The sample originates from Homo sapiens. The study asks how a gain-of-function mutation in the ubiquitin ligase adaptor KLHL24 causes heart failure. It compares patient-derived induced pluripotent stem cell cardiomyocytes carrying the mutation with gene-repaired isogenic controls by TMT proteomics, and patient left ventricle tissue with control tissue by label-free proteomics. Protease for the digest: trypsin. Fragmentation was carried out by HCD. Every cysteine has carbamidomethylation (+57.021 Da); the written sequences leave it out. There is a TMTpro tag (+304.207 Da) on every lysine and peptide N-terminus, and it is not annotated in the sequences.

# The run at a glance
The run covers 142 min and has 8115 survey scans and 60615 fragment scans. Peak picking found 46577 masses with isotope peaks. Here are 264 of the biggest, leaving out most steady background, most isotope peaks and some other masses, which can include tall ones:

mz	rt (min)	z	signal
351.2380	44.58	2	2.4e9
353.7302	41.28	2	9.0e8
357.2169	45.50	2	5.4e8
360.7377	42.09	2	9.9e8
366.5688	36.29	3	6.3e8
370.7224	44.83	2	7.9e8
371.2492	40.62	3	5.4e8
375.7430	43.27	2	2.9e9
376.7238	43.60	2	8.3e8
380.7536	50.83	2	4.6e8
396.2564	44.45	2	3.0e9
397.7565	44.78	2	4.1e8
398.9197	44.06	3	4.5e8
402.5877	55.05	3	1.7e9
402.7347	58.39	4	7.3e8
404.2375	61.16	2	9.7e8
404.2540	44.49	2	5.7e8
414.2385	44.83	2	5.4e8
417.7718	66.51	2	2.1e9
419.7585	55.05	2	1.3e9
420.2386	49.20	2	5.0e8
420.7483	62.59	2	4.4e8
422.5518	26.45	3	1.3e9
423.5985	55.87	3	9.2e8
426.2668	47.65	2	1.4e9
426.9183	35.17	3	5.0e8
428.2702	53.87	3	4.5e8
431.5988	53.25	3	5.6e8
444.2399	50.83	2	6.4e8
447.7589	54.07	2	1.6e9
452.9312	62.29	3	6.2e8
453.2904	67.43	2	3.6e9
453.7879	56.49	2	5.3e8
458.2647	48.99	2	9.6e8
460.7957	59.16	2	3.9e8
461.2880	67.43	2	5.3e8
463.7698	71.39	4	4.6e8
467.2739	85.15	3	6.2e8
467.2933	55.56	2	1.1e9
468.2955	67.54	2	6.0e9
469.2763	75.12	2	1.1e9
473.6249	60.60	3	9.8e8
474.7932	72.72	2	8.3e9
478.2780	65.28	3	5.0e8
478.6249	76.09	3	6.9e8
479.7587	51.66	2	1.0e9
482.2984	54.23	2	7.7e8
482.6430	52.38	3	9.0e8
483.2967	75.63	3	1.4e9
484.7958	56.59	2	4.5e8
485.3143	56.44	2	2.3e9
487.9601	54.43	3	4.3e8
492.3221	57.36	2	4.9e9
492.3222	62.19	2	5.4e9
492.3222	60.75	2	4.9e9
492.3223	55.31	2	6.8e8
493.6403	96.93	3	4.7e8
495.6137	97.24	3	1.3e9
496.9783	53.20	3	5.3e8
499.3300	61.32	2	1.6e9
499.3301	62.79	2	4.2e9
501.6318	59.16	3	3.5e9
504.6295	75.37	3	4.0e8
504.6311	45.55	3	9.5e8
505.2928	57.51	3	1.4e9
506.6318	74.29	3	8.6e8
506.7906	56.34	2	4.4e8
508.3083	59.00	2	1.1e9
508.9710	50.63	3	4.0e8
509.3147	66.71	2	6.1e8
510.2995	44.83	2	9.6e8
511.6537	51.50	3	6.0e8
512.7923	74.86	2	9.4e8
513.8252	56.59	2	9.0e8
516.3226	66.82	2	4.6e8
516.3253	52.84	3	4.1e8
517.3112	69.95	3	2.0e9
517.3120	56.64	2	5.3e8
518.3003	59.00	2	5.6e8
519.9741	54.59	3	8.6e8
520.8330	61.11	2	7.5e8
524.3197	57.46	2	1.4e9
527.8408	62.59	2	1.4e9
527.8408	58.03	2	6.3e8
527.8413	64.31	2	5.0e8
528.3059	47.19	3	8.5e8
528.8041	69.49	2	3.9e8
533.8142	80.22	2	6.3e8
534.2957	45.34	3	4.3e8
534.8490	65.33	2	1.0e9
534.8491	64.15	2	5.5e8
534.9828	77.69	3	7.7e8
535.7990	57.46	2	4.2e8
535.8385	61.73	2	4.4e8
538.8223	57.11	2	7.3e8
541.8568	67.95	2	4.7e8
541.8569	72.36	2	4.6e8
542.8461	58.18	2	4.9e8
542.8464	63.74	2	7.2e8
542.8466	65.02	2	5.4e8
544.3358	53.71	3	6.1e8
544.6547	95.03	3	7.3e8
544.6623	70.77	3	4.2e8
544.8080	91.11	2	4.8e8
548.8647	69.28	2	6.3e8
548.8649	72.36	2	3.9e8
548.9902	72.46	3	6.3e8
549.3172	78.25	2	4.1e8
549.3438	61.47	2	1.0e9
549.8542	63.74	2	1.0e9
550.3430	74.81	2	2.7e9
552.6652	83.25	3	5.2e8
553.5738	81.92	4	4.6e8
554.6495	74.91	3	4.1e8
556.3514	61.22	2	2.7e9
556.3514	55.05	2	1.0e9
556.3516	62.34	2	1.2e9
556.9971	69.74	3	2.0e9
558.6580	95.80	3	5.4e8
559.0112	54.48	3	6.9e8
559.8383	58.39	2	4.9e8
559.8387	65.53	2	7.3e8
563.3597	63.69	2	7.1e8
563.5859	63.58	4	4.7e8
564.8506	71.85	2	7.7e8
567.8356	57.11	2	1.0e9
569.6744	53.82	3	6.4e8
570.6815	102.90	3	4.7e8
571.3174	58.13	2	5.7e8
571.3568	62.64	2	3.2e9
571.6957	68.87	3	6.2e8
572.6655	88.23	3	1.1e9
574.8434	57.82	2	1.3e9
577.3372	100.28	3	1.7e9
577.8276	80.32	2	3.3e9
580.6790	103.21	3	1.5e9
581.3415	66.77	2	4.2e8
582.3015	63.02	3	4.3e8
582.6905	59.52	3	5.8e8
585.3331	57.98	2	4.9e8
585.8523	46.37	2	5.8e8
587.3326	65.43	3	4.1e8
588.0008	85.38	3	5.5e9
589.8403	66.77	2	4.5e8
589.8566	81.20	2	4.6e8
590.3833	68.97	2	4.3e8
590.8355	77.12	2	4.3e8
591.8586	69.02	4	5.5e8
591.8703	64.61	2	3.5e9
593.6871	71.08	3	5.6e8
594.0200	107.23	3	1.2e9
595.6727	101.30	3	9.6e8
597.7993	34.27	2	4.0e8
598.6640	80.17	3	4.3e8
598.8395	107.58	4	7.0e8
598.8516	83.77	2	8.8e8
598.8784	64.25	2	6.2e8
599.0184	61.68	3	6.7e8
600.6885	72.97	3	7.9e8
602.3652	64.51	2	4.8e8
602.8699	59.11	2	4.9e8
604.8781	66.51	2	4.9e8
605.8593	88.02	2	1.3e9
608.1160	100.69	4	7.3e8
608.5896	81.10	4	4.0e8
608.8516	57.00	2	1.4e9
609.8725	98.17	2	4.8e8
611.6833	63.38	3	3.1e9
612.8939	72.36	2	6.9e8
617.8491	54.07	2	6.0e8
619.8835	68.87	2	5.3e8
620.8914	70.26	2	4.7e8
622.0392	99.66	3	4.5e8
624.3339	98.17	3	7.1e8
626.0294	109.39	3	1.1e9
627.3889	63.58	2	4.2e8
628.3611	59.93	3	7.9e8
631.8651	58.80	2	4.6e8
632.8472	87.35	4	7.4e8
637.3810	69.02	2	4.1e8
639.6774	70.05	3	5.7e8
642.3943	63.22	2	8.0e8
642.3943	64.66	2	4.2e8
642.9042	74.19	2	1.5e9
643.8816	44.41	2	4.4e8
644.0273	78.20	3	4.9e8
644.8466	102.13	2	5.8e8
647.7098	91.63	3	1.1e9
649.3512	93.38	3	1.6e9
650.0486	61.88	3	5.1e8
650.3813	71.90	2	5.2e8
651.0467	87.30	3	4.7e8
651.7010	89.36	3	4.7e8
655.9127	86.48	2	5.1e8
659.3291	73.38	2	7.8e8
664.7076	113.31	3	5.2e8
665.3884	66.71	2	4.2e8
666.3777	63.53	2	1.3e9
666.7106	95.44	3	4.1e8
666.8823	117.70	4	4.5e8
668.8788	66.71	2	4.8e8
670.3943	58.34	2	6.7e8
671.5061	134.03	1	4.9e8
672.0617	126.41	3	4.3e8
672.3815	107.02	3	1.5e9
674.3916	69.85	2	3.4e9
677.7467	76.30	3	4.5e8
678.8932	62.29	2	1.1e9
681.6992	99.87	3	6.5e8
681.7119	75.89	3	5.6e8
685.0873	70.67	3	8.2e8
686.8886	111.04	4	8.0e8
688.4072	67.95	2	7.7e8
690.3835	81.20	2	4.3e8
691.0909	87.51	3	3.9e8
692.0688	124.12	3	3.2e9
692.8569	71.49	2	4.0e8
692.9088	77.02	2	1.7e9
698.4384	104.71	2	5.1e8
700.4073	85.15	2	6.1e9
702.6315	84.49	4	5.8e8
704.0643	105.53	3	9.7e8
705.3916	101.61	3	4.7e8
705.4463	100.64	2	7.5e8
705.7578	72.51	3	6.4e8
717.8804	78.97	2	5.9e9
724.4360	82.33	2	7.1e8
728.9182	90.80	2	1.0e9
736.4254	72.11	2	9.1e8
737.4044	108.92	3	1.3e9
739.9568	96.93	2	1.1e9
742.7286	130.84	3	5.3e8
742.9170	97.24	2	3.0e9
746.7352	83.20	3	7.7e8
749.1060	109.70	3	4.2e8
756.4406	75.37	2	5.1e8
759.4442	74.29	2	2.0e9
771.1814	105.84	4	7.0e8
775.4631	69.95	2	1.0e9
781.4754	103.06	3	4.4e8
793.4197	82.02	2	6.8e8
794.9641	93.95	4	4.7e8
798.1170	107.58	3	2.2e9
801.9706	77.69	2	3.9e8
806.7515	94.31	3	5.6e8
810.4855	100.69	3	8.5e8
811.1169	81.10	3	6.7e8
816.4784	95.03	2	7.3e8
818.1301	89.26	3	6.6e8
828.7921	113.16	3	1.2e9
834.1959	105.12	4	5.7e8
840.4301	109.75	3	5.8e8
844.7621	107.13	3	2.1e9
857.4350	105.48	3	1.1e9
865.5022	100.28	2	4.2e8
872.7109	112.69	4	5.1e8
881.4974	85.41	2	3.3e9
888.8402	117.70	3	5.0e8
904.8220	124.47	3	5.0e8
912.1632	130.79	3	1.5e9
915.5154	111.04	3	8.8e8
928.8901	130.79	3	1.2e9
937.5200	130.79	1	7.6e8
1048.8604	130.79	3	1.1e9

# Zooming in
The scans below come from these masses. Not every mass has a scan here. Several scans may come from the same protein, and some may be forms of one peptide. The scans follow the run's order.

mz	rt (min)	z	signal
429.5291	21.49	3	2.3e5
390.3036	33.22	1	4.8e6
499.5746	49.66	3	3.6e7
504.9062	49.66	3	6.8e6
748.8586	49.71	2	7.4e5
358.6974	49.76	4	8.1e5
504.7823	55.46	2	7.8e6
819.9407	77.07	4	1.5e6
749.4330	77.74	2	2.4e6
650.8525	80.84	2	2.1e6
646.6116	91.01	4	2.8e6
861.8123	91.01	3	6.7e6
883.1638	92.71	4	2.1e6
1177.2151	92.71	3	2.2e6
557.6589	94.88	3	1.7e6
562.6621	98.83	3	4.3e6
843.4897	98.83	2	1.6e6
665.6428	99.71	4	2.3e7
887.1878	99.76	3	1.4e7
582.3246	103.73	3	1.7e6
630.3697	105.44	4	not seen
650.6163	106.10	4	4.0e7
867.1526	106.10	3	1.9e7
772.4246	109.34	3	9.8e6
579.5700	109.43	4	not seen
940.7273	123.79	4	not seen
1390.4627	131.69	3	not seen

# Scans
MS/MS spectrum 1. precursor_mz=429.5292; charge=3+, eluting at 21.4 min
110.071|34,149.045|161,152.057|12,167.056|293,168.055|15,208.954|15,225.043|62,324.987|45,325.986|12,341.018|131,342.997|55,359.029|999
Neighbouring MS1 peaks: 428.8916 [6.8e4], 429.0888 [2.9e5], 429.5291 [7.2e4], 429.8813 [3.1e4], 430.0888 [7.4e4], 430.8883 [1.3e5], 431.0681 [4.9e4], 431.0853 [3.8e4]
Candidate peptides: no confident match

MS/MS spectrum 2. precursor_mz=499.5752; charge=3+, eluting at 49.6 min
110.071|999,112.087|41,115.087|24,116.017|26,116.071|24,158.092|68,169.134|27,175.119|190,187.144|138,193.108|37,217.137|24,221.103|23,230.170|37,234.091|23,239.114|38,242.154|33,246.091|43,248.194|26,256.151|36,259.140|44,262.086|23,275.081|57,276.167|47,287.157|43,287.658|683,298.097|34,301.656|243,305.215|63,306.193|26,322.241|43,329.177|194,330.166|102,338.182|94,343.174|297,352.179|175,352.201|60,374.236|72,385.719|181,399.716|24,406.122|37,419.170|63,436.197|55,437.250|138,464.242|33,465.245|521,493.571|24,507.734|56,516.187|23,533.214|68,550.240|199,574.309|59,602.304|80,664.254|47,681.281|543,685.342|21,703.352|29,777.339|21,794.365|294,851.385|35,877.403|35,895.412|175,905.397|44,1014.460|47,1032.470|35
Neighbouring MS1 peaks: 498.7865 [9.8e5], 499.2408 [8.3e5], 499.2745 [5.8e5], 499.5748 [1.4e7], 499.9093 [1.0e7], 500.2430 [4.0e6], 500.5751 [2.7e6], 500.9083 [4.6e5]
Candidate peptides:
* CHTIMNCTR (confident)
From: Succinate dehydrogenase [ubiquinone] iron-sulfur subunit, mitochondrial (SDHB, P21912)
Fragment matches:
- 110.071: immonium H
- 112.087: immonium R-NH3
- 158.092: y1-NH3
- 175.119: y1
- 221.103: internal HT-H2O
- 234.091: internal CT-CO
- 239.114: internal HT
- 246.091: internal MN
- 259.140: y2-NH3
- 262.086: internal CT
- 275.081: internal NC
- 276.167: y2
- 301.656: b2^2+
- 305.215: intact tag
- 343.174: b3-H2O^2+
- 352.179: b3^2+
- 352.201: internal HTI
- 399.716: b4-H2O^2+
- 406.122: internal MNC
- 419.170: y3-NH3
- 436.197: y3
- 437.250: a1
- 465.245: b1
- 493.571: precursor-H2O^3+
- 507.734: y8-H2O^2+
- 533.214: y4-NH3
- 550.240: y4
- 574.309: a2
- 602.304: b2
- 664.254: y5-NH3
- 681.281: y5
- 685.342: b3-H2O
- 703.352: b3
- 777.339: y6-NH3
- 794.365: y6
- 877.403: y7-H2O
- 895.412: y7
- 1014.460: y8-H2O
- 1032.470: y8

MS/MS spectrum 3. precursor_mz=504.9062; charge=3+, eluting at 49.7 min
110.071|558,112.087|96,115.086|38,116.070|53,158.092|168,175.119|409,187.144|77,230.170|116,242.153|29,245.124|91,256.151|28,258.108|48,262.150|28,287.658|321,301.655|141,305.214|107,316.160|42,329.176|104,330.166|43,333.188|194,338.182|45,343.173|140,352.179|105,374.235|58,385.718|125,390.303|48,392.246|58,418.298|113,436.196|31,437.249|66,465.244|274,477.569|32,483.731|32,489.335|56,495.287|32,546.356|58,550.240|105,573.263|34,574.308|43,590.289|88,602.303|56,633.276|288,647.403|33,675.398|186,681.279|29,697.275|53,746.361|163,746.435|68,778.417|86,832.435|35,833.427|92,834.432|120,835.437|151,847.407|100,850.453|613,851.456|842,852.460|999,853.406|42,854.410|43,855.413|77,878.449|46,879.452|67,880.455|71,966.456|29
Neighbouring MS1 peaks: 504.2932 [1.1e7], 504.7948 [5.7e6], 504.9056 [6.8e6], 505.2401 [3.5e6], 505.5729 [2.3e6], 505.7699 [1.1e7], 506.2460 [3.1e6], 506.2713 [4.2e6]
Relative to scan 2, the neutral mass is about 15.99 Da heavier. Recurring here: that scan's b1, b2, b2^2+, b3^2+, y1, y3 and y4. Shifted by that mass: scan 2's y5 to 697.275.
Candidate peptides:
* CHTIM[+15.9949]NCTR (confident)
From: Succinate dehydrogenase [ubiquinone] iron-sulfur subunit, mitochondrial (SDHB, P21912)
Fragment matches:
- 110.071: immonium H
- 112.087: immonium R-NH3
- 158.092: y1-NH3
- 175.119: y1
- 301.655: b2^2+
- 305.214: intact tag
- 343.173: b3-H2O^2+
- 352.179: b3^2+
- 436.196: y3
- 437.249: a1
- 465.244: b1
- 550.240: y4
- 574.308: a2
- 602.303: b2
- 633.276: y5-CH4SO
- 697.275: y5
- 746.361: y6-CH4SO
- 847.407: y7-CH4SO
Likely co-fragmented peptide: IAGEASR, 2+, precursor 504.29. Ions: y2 262.150, y3 333.188, b2 489.335, b3 546.356, y6 590.289, b4 675.398, b5 746.435

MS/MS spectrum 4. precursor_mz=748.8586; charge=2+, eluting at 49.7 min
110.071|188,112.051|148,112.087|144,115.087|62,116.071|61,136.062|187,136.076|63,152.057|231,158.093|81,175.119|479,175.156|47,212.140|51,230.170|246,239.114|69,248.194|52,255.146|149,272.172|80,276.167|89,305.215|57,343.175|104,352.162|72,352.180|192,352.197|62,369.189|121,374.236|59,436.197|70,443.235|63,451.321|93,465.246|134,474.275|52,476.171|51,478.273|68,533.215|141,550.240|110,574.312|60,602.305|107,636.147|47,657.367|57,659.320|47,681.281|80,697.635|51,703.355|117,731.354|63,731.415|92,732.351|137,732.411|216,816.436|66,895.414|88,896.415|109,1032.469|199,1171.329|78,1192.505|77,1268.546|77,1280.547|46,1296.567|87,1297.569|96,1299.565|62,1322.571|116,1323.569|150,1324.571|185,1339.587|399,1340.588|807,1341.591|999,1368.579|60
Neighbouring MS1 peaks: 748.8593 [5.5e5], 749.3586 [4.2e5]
Same neutral mass as scan 2, in a different charge state and at about the same time. Shared peaks include scan 2's b3, y1, y2, y3, y4, y5, y7 and y8.
Candidate peptides:
* CHTIMNCTR (confident)
From: Succinate dehydrogenase [ubiquinone] iron-sulfur subunit, mitochondrial (SDHB, P21912)
Fragment matches:
- 110.071: immonium H
- 112.087: immonium R-NH3
- 158.093: y1-NH3
- 175.119: y1
- 276.167: y2
- 305.215: intact tag
- 352.197: internal HTI
- 436.197: y3
- 465.246: b1
- 533.215: y4-NH3
- 550.240: y4
- 574.312: a2
- 602.305: b2
- 681.281: y5
- 703.355: b3
- 816.436: b4
- 895.414: y7
- 1032.469: y8

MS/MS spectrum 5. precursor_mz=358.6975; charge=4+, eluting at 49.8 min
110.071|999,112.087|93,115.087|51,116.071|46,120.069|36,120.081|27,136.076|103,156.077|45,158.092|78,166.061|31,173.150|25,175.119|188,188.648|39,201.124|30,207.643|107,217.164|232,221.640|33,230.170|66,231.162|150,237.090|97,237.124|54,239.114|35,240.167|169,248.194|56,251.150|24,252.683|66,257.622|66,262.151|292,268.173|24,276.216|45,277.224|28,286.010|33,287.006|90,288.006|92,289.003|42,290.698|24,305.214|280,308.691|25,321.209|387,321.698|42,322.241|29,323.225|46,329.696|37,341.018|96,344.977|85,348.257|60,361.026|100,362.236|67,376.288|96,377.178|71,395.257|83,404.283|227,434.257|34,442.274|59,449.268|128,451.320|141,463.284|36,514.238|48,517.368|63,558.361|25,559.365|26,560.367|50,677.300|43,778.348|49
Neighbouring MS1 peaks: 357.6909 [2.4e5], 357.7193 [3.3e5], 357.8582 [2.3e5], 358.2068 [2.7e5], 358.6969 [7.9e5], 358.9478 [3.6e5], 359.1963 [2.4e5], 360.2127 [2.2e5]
Candidate peptides:
* VLHTYHDSR (confident)
From: Septin-6 (SEPTIN6, Q14141)
Fragment matches:
- 110.071: immonium H
- 112.087: immonium R-NH3
- 136.076: immonium Y
- 158.092: y1-NH3
- 175.119: y1
- 257.622: y4^2+
- 262.151: y2
- 305.214: intact tag
- 376.288: a1
- 377.178: y3
- 404.283: b1
- 514.238: y4
- 517.368: b2
- 677.300: y5
- 778.348: y6

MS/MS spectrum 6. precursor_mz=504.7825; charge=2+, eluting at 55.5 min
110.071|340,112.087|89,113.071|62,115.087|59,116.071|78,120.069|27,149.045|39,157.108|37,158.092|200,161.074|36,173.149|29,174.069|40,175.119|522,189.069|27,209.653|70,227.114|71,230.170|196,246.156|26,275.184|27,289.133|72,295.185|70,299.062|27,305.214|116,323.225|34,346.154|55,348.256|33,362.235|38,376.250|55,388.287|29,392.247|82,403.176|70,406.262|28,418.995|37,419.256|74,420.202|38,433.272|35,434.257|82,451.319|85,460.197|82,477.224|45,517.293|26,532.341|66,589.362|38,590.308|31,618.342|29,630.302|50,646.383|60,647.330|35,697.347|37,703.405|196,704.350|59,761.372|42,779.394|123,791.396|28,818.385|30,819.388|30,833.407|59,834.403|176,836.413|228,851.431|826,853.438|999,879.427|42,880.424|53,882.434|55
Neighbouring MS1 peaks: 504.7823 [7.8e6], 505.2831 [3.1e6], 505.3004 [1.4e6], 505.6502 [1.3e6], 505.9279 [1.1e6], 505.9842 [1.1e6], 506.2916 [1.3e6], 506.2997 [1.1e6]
Candidate peptides:
* GGLGGGMR (confident)
From: Ras GTPase-activating protein-binding protein 1 (G3BP1, Q13283)
Fragment matches:
- 112.087: immonium R-NH3
- 157.108: y1-H2O
- 158.092: y1-NH3
- 175.119: y1
- 289.133: y2-NH3
- 305.214: intact tag
- 346.154: y3-NH3
- 362.235: b1
- 403.176: y4-NH3
- 419.256: b2
- 420.202: y4
- 460.197: y5-NH3
- 477.224: y5
- 532.341: b3
- 589.362: b4
- 590.308: y6
- 630.302: y7-NH3
- 646.383: b5
- 647.330: y7
- 703.405: b6

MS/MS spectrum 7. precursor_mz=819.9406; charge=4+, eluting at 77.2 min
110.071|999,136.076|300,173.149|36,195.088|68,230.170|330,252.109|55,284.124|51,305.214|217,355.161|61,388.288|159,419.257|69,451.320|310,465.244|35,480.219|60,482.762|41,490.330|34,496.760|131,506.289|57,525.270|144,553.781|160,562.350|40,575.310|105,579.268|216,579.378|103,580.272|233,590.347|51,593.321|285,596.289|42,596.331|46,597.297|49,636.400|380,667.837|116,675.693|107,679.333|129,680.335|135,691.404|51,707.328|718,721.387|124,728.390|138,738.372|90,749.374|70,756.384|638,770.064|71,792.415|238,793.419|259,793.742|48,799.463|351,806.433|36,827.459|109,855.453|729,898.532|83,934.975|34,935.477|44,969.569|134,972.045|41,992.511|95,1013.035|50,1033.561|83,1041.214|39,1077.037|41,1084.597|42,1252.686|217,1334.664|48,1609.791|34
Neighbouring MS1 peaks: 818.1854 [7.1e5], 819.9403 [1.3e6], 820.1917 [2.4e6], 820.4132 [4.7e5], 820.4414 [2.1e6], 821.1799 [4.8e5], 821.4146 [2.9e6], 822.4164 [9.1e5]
Candidate peptides:
* NSSYVHGGLDSNGKPADAVYGQK (confident)
From: Ras GTPase-activating protein-binding protein 1 (G3BP1, Q13283)
Fragment matches:
- 110.071: immonium H
- 136.076: immonium Y
- 195.088: internal HG
- 252.109: internal HGG
- 284.124: internal PAD
- 305.214: intact tag
- 355.161: internal PADA
- 419.257: b1
- 451.320: y1
- 490.330: internal GK
- 496.760: b6^2+
- 506.289: b2
- 525.270: b7^2+
- 553.781: b8^2+
- 562.350: y2-NH3
- 575.310: b3-H2O
- 579.378: y2
- 593.321: b3
- 636.400: y3
- 667.837: b10^2+
- 675.693: b14^3+
- 691.404: internal SNGK
- 728.390: a4
- 738.372: b4-H2O
- 756.384: b4
- 770.064: b17^3+
- 793.742: b18^3+
- 799.463: y4
- 827.459: a5
- 855.453: b5
- 898.532: y5
- 969.569: y6
- 972.045: y13^2+
- 992.511: b6
- 1013.035: b14^2+
- 1084.597: y7
- 1252.686: y9
- 1334.664: b10

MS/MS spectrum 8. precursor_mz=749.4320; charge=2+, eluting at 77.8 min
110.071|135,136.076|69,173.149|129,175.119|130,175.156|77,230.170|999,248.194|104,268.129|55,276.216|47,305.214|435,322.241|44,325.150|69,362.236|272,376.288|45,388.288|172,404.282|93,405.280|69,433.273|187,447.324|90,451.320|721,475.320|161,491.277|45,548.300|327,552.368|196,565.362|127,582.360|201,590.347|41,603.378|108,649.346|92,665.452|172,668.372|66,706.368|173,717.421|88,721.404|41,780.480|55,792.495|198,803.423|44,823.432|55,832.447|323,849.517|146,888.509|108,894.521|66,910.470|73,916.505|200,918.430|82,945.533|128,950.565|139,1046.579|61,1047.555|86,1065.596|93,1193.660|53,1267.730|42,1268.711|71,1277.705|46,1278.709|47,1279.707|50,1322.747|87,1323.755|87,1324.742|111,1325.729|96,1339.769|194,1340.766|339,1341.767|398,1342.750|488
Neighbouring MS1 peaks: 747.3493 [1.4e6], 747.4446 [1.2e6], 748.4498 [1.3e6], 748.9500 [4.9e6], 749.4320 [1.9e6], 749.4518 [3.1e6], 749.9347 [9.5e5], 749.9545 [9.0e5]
Candidate peptides:
* QDTGPLMK (confident)
From: DNA-directed RNA polymerase II subunit RPB1 (POLR2A, P24928)
Fragment matches:
- 305.214: intact tag
- 405.280: a1
- 433.273: b1
- 451.320: y1
- 548.300: b2
- 582.360: y2
- 649.346: b3
- 706.368: b4
- 792.495: y4
- 803.423: b5
- 849.517: y5
- 888.509: a6
- 916.505: b6
- 950.565: y6
- 1047.555: b7
- 1065.596: y7
Likely co-fragmented peptide: GIQNDLTK, 2+, precursor 748.95. Ions: b2 475.320, y2 552.368, b3 603.378, y3 665.452, b4 717.421, y4 780.480, b5 832.447, y5 894.521, b6 945.533, b7 1046.579

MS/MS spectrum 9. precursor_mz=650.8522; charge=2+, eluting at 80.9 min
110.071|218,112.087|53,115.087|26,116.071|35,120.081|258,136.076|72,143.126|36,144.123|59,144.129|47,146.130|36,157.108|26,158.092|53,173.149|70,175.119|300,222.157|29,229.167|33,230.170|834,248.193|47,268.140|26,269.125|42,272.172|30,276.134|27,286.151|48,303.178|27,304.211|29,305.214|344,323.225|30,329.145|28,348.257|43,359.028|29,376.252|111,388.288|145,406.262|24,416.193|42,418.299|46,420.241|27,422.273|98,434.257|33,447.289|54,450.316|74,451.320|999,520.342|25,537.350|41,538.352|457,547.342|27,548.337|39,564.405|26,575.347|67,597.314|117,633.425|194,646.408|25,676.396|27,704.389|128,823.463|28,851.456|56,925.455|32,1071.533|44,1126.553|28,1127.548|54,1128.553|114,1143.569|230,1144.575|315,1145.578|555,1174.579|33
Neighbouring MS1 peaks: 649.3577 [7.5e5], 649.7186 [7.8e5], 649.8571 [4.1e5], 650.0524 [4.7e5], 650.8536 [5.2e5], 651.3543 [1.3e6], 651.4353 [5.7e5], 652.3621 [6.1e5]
Candidate peptides:
* AAQEFFQR (confident)
From: Probable arginine--tRNA ligase, mitochondrial (RARS2, Q5T160)
Fragment matches:
- 112.087: immonium R-NH3
- 120.081: immonium F
- 157.108: y1-H2O
- 158.092: y1-NH3
- 175.119: y1
- 286.151: y2-NH3
- 303.178: y2
- 305.214: intact tag
- 348.257: a1
- 376.252: b1
- 447.289: b2
- 575.347: b3
- 597.314: y4
- 676.396: a4
- 704.389: b4
- 823.463: a5
- 851.456: b5
- 925.455: y7

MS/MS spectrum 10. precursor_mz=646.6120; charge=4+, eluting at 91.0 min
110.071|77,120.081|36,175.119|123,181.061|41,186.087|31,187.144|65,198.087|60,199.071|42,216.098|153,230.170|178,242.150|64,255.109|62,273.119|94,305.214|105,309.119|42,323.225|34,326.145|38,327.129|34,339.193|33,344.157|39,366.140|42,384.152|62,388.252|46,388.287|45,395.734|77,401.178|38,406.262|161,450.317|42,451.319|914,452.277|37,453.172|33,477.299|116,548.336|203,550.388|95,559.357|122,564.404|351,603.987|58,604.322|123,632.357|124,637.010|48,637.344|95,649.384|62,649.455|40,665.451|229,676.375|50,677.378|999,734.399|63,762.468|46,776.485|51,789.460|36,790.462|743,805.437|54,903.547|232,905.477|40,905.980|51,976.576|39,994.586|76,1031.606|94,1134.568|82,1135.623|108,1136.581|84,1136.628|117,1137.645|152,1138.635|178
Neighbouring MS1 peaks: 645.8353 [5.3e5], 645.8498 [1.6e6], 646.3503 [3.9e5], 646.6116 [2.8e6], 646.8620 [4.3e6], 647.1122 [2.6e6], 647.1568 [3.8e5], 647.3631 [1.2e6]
Candidate peptides:
* TAAELLQSQGSQAGGSQTLK (confident)
From: Septin-6 (SEPTIN6, Q14141)
Fragment matches:
- 186.087: internal QG
- 198.087: internal QS-H2O
- 216.098: internal QS
- 242.150: internal LQ
- 255.109: internal SQG-H2O
- 273.119: internal SQG
- 305.214: intact tag
- 326.145: internal QSQ-H2O
- 344.157: internal QSQ
- 388.252: y4-H2O^2+
- 401.178: internal QSQG
- 406.262: b1
- 451.319: y1
- 477.299: b2
- 548.336: b3
- 564.404: y2
- 649.384: a4
- 665.451: y3
- 677.378: b4
- 762.468: a5
- 776.485: y4-NH3
- 790.462: b5
- 903.547: b6
- 976.576: y7-H2O
- 994.586: y7
- 1031.606: b7

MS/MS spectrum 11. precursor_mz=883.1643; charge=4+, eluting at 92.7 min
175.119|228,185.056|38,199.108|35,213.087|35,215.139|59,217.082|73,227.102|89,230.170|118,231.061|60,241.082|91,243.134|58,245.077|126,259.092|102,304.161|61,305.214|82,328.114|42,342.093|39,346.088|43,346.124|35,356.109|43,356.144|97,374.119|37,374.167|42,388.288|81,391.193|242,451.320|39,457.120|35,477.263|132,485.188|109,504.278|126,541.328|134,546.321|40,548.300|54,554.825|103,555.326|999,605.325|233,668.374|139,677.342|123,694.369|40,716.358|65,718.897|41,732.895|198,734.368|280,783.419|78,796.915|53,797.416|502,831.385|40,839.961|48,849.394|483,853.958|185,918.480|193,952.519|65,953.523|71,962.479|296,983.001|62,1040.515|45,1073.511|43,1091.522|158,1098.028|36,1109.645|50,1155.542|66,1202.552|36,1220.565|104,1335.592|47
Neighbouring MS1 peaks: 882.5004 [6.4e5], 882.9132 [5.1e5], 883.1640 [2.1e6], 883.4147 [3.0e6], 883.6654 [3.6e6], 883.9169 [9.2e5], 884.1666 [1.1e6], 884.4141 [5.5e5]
Candidate peptides:
* GDAEKPEEELEEDDDEELDETLSER (confident)
From: Mitochondrial import receptor subunit TOM22 homolog (TOMM22, Q9NS69)
Fragment matches:
- 175.119: y1
- 199.108: internal PE-CO
- 215.139: internal TL
- 217.082: internal SE
- 227.102: internal PE
- 231.061: internal DD
- 241.082: internal EE-H2O
- 243.134: internal EL
- 245.077: internal ED
- 259.092: internal EE
- 304.161: y2
- 305.214: intact tag
- 328.114: internal DET-H2O
- 346.088: internal DDD
- 346.124: internal DET
- 356.109: internal EED-H2O
- 356.144: internal PEE
- 374.119: internal EED
- 374.167: y3-NH3
- 391.193: y3
- 477.263: b2
- 485.188: internal PEEE
- 504.278: y4
- 546.321: b5-H2O^2+
- 548.300: b3
- 555.326: b5^2+
- 605.325: y5
- 668.374: b7^2+
- 677.342: b4
- 716.358: y6-H2O
- 732.895: b8^2+
- 734.368: y6
- 797.416: b9^2+
- 831.385: y7-H2O
- 849.394: y7
- 853.958: b10^2+
- 918.480: b11^2+
- 962.479: y8
- 983.001: b12^2+
- 1040.515: b13^2+
- 1073.511: y9-H2O
- 1091.522: y9
- 1098.028: b14^2+
- 1109.645: b5
- 1155.542: b15^2+
- 1202.552: y10-H2O
- 1220.565: y10
- 1335.592: y11

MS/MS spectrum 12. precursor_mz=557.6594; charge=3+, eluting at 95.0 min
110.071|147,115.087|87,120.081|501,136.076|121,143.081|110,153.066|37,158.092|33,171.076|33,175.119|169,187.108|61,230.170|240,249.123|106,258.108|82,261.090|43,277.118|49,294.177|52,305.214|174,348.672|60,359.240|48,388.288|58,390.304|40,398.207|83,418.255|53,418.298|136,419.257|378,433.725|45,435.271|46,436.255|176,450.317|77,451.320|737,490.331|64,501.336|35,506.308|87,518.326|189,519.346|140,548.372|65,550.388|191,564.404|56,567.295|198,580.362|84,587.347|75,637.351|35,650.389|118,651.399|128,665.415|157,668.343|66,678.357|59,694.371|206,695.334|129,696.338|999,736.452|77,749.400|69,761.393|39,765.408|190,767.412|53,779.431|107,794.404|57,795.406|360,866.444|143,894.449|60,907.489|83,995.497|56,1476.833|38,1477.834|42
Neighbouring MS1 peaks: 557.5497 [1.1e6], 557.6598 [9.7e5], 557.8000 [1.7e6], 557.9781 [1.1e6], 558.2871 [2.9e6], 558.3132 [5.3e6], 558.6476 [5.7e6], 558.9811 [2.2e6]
Candidate peptides:
* LTMEQIAEK (confident)
From: DNA-directed RNA polymerase II subunit RPB1 (POLR2A, P24928)
Fragment matches:
- 305.214: intact tag
- 390.304: a1
- 418.298: b1
- 451.320: y1
- 501.336: b2-H2O
- 519.346: b2
- 580.362: y2
- 650.389: b3
- 651.399: y3
- 779.431: b4
- 907.489: b5
Likely co-fragmented peptide: NVCTEAGMFAIR, 3+, precursor 558.29. Ions: y1 175.119, y3 359.240, y4 506.308, b2 518.326, y5 637.351, b3 678.357, y6 694.371, y7 765.408, y8 894.449, y9 995.497

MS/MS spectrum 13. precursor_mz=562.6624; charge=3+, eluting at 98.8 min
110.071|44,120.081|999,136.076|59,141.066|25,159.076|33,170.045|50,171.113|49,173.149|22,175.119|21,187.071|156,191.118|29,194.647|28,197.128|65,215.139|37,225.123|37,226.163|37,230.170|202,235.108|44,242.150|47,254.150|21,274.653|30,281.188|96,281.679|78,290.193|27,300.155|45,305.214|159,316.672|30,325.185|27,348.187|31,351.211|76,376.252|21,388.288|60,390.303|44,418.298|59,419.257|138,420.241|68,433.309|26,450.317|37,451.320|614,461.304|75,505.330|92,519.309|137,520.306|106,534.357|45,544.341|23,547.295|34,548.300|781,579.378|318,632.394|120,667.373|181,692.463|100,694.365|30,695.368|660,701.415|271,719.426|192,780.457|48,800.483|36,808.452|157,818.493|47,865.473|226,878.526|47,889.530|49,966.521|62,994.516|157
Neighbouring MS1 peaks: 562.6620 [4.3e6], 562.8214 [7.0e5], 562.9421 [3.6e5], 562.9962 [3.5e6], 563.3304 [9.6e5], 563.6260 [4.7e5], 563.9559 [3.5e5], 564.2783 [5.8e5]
Candidate peptides:
* NEFLGELQK (confident)
From: Septin-6 (SEPTIN6, Q14141) (or a close relative)
Fragment matches:
- 120.081: immonium F
- 159.076: internal GE-CO
- 171.113: internal LG
- 187.071: internal GE
- 226.163: y1^2+
- 242.150: internal LQ
- 281.679: y2-NH3^2+
- 290.193: y2^2+
- 300.155: internal LGE
- 305.214: intact tag
- 419.257: b1
- 433.309: y1-H2O
- 451.320: y1
- 520.306: a2
- 548.300: b2
- 579.378: y2
- 667.373: a3
- 692.463: y3
- 695.368: b3
- 780.457: a4
- 808.452: b4
- 865.473: b5
- 878.526: y5
- 966.521: a6
- 994.516: b6

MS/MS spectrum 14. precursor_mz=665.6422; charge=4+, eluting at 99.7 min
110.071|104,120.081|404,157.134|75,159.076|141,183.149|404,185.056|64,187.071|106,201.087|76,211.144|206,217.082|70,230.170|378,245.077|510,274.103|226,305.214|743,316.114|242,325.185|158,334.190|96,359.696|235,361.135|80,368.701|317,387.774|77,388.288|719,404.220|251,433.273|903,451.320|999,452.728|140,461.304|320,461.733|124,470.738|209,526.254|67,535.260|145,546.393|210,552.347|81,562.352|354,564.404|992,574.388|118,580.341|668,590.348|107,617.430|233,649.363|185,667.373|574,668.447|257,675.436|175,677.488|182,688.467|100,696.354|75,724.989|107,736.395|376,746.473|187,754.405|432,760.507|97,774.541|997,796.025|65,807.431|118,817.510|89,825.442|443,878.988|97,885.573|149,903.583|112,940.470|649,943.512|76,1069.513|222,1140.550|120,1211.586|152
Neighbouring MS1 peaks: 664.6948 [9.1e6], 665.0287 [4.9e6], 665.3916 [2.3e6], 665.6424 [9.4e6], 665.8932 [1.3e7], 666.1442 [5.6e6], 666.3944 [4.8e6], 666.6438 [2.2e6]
Candidate peptides:
* QFSSADEAALKEPIIK (confident)
From: Methylcrotonoyl-CoA carboxylase beta chain, mitochondrial (MCCC2, Q9HCC0)
Fragment matches:
- 120.081: immonium F
- 159.076: internal SA
- 183.149: internal PI-CO
- 187.071: internal AD
- 201.087: internal EA
- 211.144: internal PI
- 217.082: internal DE-CO
- 245.077: internal DE
- 274.103: internal SAD
- 305.214: intact tag
- 316.114: internal ADE
- 361.135: internal SSAD
- 387.774: y4^2+
- 433.273: b1
- 451.320: y1
- 546.393: y2-H2O
- 552.347: a2
- 562.352: internal KE
- 564.404: y2
- 580.341: b2
- 617.430: internal ALK
- 649.363: b3-H2O
- 667.373: b3
- 668.447: y6^2+
- 675.436: internal LKE
- 677.488: y3
- 688.467: internal AALK
- 724.989: y7^2+
- 736.395: b4-H2O
- 746.473: internal ALKE
- 754.405: b4
- 760.507: y8^2+
- 774.541: y4
- 796.025: y9^2+
- 807.431: b5-H2O
- 825.442: b5
- 878.988: b11^2+
- 885.573: y5-H2O
- 903.583: y5
- 940.470: b6
- 943.512: b12^2+
- 1069.513: b7
- 1140.550: b8
- 1211.586: b9

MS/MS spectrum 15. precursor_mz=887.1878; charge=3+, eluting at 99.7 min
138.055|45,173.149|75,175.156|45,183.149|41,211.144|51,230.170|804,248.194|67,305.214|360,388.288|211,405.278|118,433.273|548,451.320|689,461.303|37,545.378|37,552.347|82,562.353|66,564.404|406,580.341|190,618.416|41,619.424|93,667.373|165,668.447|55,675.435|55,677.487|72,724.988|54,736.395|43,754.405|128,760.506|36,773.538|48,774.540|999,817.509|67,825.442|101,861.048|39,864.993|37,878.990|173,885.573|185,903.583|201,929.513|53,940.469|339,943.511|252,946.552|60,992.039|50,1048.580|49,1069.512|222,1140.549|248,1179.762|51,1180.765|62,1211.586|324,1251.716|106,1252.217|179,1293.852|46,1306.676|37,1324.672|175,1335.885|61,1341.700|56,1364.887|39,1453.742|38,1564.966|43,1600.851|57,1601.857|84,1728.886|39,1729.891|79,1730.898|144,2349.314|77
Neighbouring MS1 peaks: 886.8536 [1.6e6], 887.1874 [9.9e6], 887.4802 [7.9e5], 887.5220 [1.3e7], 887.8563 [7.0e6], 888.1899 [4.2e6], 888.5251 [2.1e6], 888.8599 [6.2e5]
Same neutral mass as scan 14, in a different charge state and at about the same time. Recurring here: scan 14's y1, y2, y3, y4, y5, y6^2+, y7^2+ and y8^2+.
Candidate peptides:
* QFSSADEAALKEPIIK (confident)
From: Methylcrotonoyl-CoA carboxylase beta chain, mitochondrial (MCCC2, Q9HCC0)
Fragment matches:
- 183.149: internal PI-CO
- 211.144: internal PI
- 305.214: intact tag
- 405.278: a1
- 433.273: b1
- 451.320: y1
- 552.347: a2
- 562.353: internal KE
- 564.404: y2
- 580.341: b2
- 667.373: b3
- 668.447: y6^2+
- 675.435: internal LKE
- 677.487: y3
- 724.988: y7^2+
- 736.395: b4-H2O
- 754.405: b4
- 760.506: y8^2+
- 774.540: y4
- 825.442: b5
- 878.990: b11^2+
- 885.573: y5-H2O
- 903.583: y5
- 940.469: b6
- 943.511: b12^2+
- 992.039: b13^2+
- 1048.580: b14^2+
- 1069.512: b7
- 1140.549: b8
- 1211.586: b9
- 1324.672: b10
- 1335.885: y6

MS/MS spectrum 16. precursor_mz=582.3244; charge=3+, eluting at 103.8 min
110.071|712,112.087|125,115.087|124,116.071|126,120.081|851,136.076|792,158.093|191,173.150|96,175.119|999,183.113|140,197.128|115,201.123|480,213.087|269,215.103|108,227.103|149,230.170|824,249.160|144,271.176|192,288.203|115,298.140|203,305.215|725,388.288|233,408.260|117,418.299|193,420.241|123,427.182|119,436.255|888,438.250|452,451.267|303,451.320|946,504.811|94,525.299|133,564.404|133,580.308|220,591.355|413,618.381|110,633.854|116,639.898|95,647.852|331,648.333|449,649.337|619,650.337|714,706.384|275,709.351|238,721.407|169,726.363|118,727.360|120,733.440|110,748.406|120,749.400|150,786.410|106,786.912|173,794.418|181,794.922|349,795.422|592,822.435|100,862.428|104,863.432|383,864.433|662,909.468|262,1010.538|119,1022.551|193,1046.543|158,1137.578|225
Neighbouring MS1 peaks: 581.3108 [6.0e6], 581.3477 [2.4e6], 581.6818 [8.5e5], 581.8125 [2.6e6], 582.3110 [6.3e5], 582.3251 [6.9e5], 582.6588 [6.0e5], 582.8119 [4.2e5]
Candidate peptides:
* FRDLSIEEYIR (confident)
From: Probable arginine--tRNA ligase, mitochondrial (RARS2, Q5T160)
Fragment matches:
- 112.087: immonium R-NH3
- 120.081: immonium F
- 136.076: immonium Y
- 158.093: y1-NH3
- 175.119: y1
- 271.176: y2-NH3
- 288.203: y2
- 305.215: intact tag
- 451.267: y3
- 580.308: y4
- 591.355: b2-NH3
- 647.852: b8^2+
- 706.384: b3-NH3
- 709.351: y5
- 822.435: y6
- 909.468: y7
- 1022.551: y8
- 1137.578: y9

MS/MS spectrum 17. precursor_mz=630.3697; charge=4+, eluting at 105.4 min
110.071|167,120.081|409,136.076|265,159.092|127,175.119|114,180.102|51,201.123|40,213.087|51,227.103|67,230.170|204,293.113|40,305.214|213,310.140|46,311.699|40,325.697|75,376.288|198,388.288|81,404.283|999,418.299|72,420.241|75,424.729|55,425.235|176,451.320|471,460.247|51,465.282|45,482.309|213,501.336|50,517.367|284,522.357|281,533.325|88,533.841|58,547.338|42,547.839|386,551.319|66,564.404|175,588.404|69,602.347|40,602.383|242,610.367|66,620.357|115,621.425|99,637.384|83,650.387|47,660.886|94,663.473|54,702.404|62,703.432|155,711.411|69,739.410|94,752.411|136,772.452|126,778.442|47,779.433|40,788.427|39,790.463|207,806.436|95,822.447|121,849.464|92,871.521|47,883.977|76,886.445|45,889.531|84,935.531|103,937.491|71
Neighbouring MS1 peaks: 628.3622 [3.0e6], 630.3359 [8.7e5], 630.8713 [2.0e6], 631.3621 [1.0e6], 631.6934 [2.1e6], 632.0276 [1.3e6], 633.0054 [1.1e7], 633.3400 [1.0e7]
Candidate peptides:
* IDEKPETFESLVAK (confident)
From: Kanadaptin (SLC4A1AP, Q9BWU0)
Fragment matches:
- 120.081: immonium F
- 305.214: intact tag
- 418.299: b1
- 451.320: y1
- 522.357: y2
- 533.325: b2
- 547.839: b4^2+
- 621.425: y3
- 660.886: b6^2+
- 702.404: b7-H2O^2+
- 711.411: b7^2+
- 849.464: b9^2+
- 883.977: b10-H2O^2+

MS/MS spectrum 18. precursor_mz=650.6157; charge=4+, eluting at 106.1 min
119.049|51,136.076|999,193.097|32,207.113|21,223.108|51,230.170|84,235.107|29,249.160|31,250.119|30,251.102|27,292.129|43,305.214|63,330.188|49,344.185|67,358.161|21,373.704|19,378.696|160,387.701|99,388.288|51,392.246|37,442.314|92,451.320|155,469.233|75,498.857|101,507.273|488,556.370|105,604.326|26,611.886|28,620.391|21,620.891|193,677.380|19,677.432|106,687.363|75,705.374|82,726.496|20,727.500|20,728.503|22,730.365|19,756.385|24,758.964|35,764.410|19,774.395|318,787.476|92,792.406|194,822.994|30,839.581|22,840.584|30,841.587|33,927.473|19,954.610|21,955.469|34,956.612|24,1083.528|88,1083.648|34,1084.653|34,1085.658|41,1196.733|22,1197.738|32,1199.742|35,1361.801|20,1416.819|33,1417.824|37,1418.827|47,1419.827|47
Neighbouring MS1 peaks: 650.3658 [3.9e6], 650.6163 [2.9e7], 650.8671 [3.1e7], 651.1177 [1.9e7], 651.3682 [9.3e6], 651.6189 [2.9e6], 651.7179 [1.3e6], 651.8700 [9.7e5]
Candidate peptides:
* SDPTSYAGYIEDLKK (confident)
From: Sodium/potassium-transporting ATPase subunit beta-3 (ATP1B3, P54709)
Fragment matches:
- 136.076: immonium Y
- 207.113: internal YA-CO
- 223.108: internal SY-CO
- 235.107: internal YA
- 251.102: internal SY
- 292.129: internal YAG
- 305.214: intact tag
- 358.161: internal IED
- 392.246: b1
- 442.314: y2^2+
- 451.320: y1
- 498.857: y3^2+
- 507.273: b2
- 556.370: y4^2+
- 604.326: b3
- 611.886: y5-H2O^2+
- 620.891: y5^2+
- 677.380: a4
- 677.432: y6^2+
- 687.363: b4-H2O
- 705.374: b4
- 758.964: y7^2+
- 764.410: a5
- 774.395: b5-H2O
- 787.476: y8^2+
- 792.406: b5
- 822.994: y9^2+
- 927.473: a6
- 955.469: b6
- 1083.528: b8

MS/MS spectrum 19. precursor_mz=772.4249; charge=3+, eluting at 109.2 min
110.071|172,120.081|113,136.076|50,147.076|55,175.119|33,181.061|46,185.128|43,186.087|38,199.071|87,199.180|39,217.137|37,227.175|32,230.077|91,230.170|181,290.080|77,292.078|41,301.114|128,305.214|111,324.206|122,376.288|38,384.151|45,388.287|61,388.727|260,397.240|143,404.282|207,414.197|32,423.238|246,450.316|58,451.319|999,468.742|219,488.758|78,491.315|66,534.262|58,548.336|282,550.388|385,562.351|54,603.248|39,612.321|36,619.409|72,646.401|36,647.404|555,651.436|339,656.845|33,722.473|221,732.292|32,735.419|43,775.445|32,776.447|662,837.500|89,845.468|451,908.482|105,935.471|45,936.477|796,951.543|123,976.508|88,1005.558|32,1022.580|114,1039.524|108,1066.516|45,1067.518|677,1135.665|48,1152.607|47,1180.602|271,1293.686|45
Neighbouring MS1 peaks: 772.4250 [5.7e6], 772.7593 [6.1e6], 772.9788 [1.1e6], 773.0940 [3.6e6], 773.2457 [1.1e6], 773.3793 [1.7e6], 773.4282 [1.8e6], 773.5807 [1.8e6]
Candidate peptides:
* VSGVECMIIANDATVK (confident)
From: Methylcrotonoyl-CoA carboxylase beta chain, mitochondrial (MCCC2, Q9HCC0)
Fragment matches:
- 185.128: internal IA
- 186.087: internal AN
- 199.180: internal II-CO
- 227.175: internal II
- 230.077: internal ND
- 290.080: internal EC
- 292.078: internal CM
- 301.114: internal AND
- 305.214: intact tag
- 376.288: a1
- 404.282: b1
- 414.197: internal IAND
- 451.319: y1
- 491.315: b2
- 548.336: b3
- 550.388: y2
- 619.409: a4
- 647.404: b4
- 651.436: y3
- 722.473: y4
- 776.447: b5
- 837.500: y5
- 908.482: a6
- 936.477: b6
- 951.543: y6
- 1005.558: y7-NH3
- 1022.580: y7
- 1039.524: a7
- 1067.518: b7
- 1135.665: y8
- 1152.607: a8
- 1180.602: b8
- 1293.686: b9

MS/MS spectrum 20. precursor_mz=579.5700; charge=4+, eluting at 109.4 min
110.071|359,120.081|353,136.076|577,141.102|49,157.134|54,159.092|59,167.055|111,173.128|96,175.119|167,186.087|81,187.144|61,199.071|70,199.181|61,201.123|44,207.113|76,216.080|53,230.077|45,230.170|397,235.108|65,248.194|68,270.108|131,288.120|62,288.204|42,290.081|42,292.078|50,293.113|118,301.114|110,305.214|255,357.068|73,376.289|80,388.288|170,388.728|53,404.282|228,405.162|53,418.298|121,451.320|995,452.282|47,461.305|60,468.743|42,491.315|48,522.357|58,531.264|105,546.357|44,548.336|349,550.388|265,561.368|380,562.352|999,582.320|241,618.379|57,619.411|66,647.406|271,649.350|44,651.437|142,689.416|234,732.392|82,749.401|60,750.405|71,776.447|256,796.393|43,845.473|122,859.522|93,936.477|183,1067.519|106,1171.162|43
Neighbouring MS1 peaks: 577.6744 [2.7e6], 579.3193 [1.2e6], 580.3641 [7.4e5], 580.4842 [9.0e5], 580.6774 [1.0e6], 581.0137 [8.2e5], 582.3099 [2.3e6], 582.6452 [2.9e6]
The same neutral mass as scan 19, in a different charge state and at about the same time. Recurring here: that scan's b3, b4, b5, b6, b7, y1, y2 and y3.
Candidate peptides:
* VSGVECMIIANDATVK (confident)
From: Methylcrotonoyl-CoA carboxylase beta chain, mitochondrial (MCCC2, Q9HCC0)
Fragment matches:
- 270.108: internal DAT-H2O
- 288.120: internal DAT
- 301.114: internal AND
- 305.214: intact tag
- 376.289: a1
- 404.282: b1
- 405.162: internal CMI
- 451.320: y1
- 491.315: b2
- 548.336: b3
- 550.388: y2
- 619.411: a4
- 647.406: b4
- 651.437: y3
- 776.447: b5
- 936.477: b6
- 1067.519: b7

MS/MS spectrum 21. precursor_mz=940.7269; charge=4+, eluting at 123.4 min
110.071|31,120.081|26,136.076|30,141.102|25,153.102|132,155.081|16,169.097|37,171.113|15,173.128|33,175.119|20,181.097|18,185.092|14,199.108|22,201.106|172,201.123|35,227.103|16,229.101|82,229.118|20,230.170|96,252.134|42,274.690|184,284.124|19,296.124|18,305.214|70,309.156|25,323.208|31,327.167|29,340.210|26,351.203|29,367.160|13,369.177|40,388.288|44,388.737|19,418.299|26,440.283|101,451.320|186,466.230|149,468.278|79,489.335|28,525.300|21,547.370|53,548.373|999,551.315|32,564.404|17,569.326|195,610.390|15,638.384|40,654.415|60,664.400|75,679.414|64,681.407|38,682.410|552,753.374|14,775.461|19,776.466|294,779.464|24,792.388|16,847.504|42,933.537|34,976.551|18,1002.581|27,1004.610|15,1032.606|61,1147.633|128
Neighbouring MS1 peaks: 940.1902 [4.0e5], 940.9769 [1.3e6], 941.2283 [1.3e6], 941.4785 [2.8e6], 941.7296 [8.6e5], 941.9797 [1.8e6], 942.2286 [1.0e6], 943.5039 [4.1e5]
Candidate peptides: no confident match

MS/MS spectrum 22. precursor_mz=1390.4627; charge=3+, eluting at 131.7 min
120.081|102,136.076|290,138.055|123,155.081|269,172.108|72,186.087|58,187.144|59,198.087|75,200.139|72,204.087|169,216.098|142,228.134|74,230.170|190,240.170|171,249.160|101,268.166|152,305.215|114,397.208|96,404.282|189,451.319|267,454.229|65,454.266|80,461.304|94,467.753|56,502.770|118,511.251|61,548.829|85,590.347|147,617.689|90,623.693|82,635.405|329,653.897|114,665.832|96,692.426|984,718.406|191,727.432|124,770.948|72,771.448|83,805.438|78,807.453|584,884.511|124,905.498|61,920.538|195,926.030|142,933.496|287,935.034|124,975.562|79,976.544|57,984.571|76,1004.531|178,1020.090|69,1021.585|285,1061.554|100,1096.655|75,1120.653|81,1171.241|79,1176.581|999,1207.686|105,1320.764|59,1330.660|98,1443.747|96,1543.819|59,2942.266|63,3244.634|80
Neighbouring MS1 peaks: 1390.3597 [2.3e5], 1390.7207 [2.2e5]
Candidate peptides: no reliable match

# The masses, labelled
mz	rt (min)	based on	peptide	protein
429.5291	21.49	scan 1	unknown	-
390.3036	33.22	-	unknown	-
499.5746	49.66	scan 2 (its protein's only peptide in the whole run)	CHTIMNCTR	SDHB (rests on one peptide)
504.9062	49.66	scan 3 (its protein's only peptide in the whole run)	CHTIM[+15.9949]NCTR	SDHB (rests on one peptide)
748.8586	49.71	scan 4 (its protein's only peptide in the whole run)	CHTIMNCTR	SDHB (rests on one peptide)
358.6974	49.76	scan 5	VLHTYHDSR	SEPTIN6
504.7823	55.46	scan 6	GGLGGGMR	G3BP1
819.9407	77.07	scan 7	NSSYVHGGLDSNGKPADAVYGQK	G3BP1
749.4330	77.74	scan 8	QDTGPLMK	POLR2A
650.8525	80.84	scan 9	AAQEFFQR	RARS2
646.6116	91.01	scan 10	TAAELLQSQGSQAGGSQTLK	SEPTIN6
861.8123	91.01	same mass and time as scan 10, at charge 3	TAAELLQSQGSQAGGSQTLK	SEPTIN6
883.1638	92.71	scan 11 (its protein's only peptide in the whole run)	GDAEKPEEELEEDDDEELDETLSER	TOMM22 (rests on one peptide)
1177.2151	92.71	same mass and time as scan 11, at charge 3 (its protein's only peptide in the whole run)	GDAEKPEEELEEDDDEELDETLSER	TOMM22 (rests on one peptide)
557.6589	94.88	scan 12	LTMEQIAEK	POLR2A
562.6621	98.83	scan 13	NEFLGELQK	SEPTIN6 (or a close relative)
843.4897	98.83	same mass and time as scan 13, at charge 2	NEFLGELQK	SEPTIN6 (or a close relative)
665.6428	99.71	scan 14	QFSSADEAALKEPIIK	MCCC2
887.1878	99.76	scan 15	QFSSADEAALKEPIIK	MCCC2
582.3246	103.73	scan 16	FRDLSIEEYIR	RARS2
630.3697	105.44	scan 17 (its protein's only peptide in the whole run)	IDEKPETFESLVAK	SLC4A1AP (rests on one peptide)
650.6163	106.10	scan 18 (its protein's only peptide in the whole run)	SDPTSYAGYIEDLKK	ATP1B3 (rests on one peptide)
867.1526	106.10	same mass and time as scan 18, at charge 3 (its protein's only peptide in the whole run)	SDPTSYAGYIEDLKK	ATP1B3 (rests on one peptide)
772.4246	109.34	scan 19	VSGVECMIIANDATVK	MCCC2
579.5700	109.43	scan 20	VSGVECMIIANDATVK	MCCC2
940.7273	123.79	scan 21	unknown	-
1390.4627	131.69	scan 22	unknown	-

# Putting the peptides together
- Scans 5, 10 and 13: 3 peptides of Septin-6 (SEPTIN6, Q14141). These scans cover residues 139-147, 329-337 and 401-420 of its 434 residues. 1 of the peptides could also come from a close relative.
- Scans 6 and 7: 2 peptides of Ras GTPase-activating protein-binding protein 1 (G3BP1, Q13283). These scans cover residues 37-59 and 436-443 of its 466 residues.
- Scans 8 and 12: 2 peptides of DNA-directed RNA polymerase II subunit RPB1 (POLR2A, P24928). These scans cover residues 1226-1234 and 1422-1429 of its 1970 residues.
- Scans 9 and 16: 2 peptides of Probable arginine--tRNA ligase, mitochondrial (RARS2, Q5T160). These scans cover residues 222-229 and 244-254 of its 578 residues.
- Scans 14, 15, 19 and 20: 2 peptides of Methylcrotonoyl-CoA carboxylase beta chain, mitochondrial (MCCC2, Q9HCC0). These scans cover residues 126-141 and 496-511 of its 563 residues.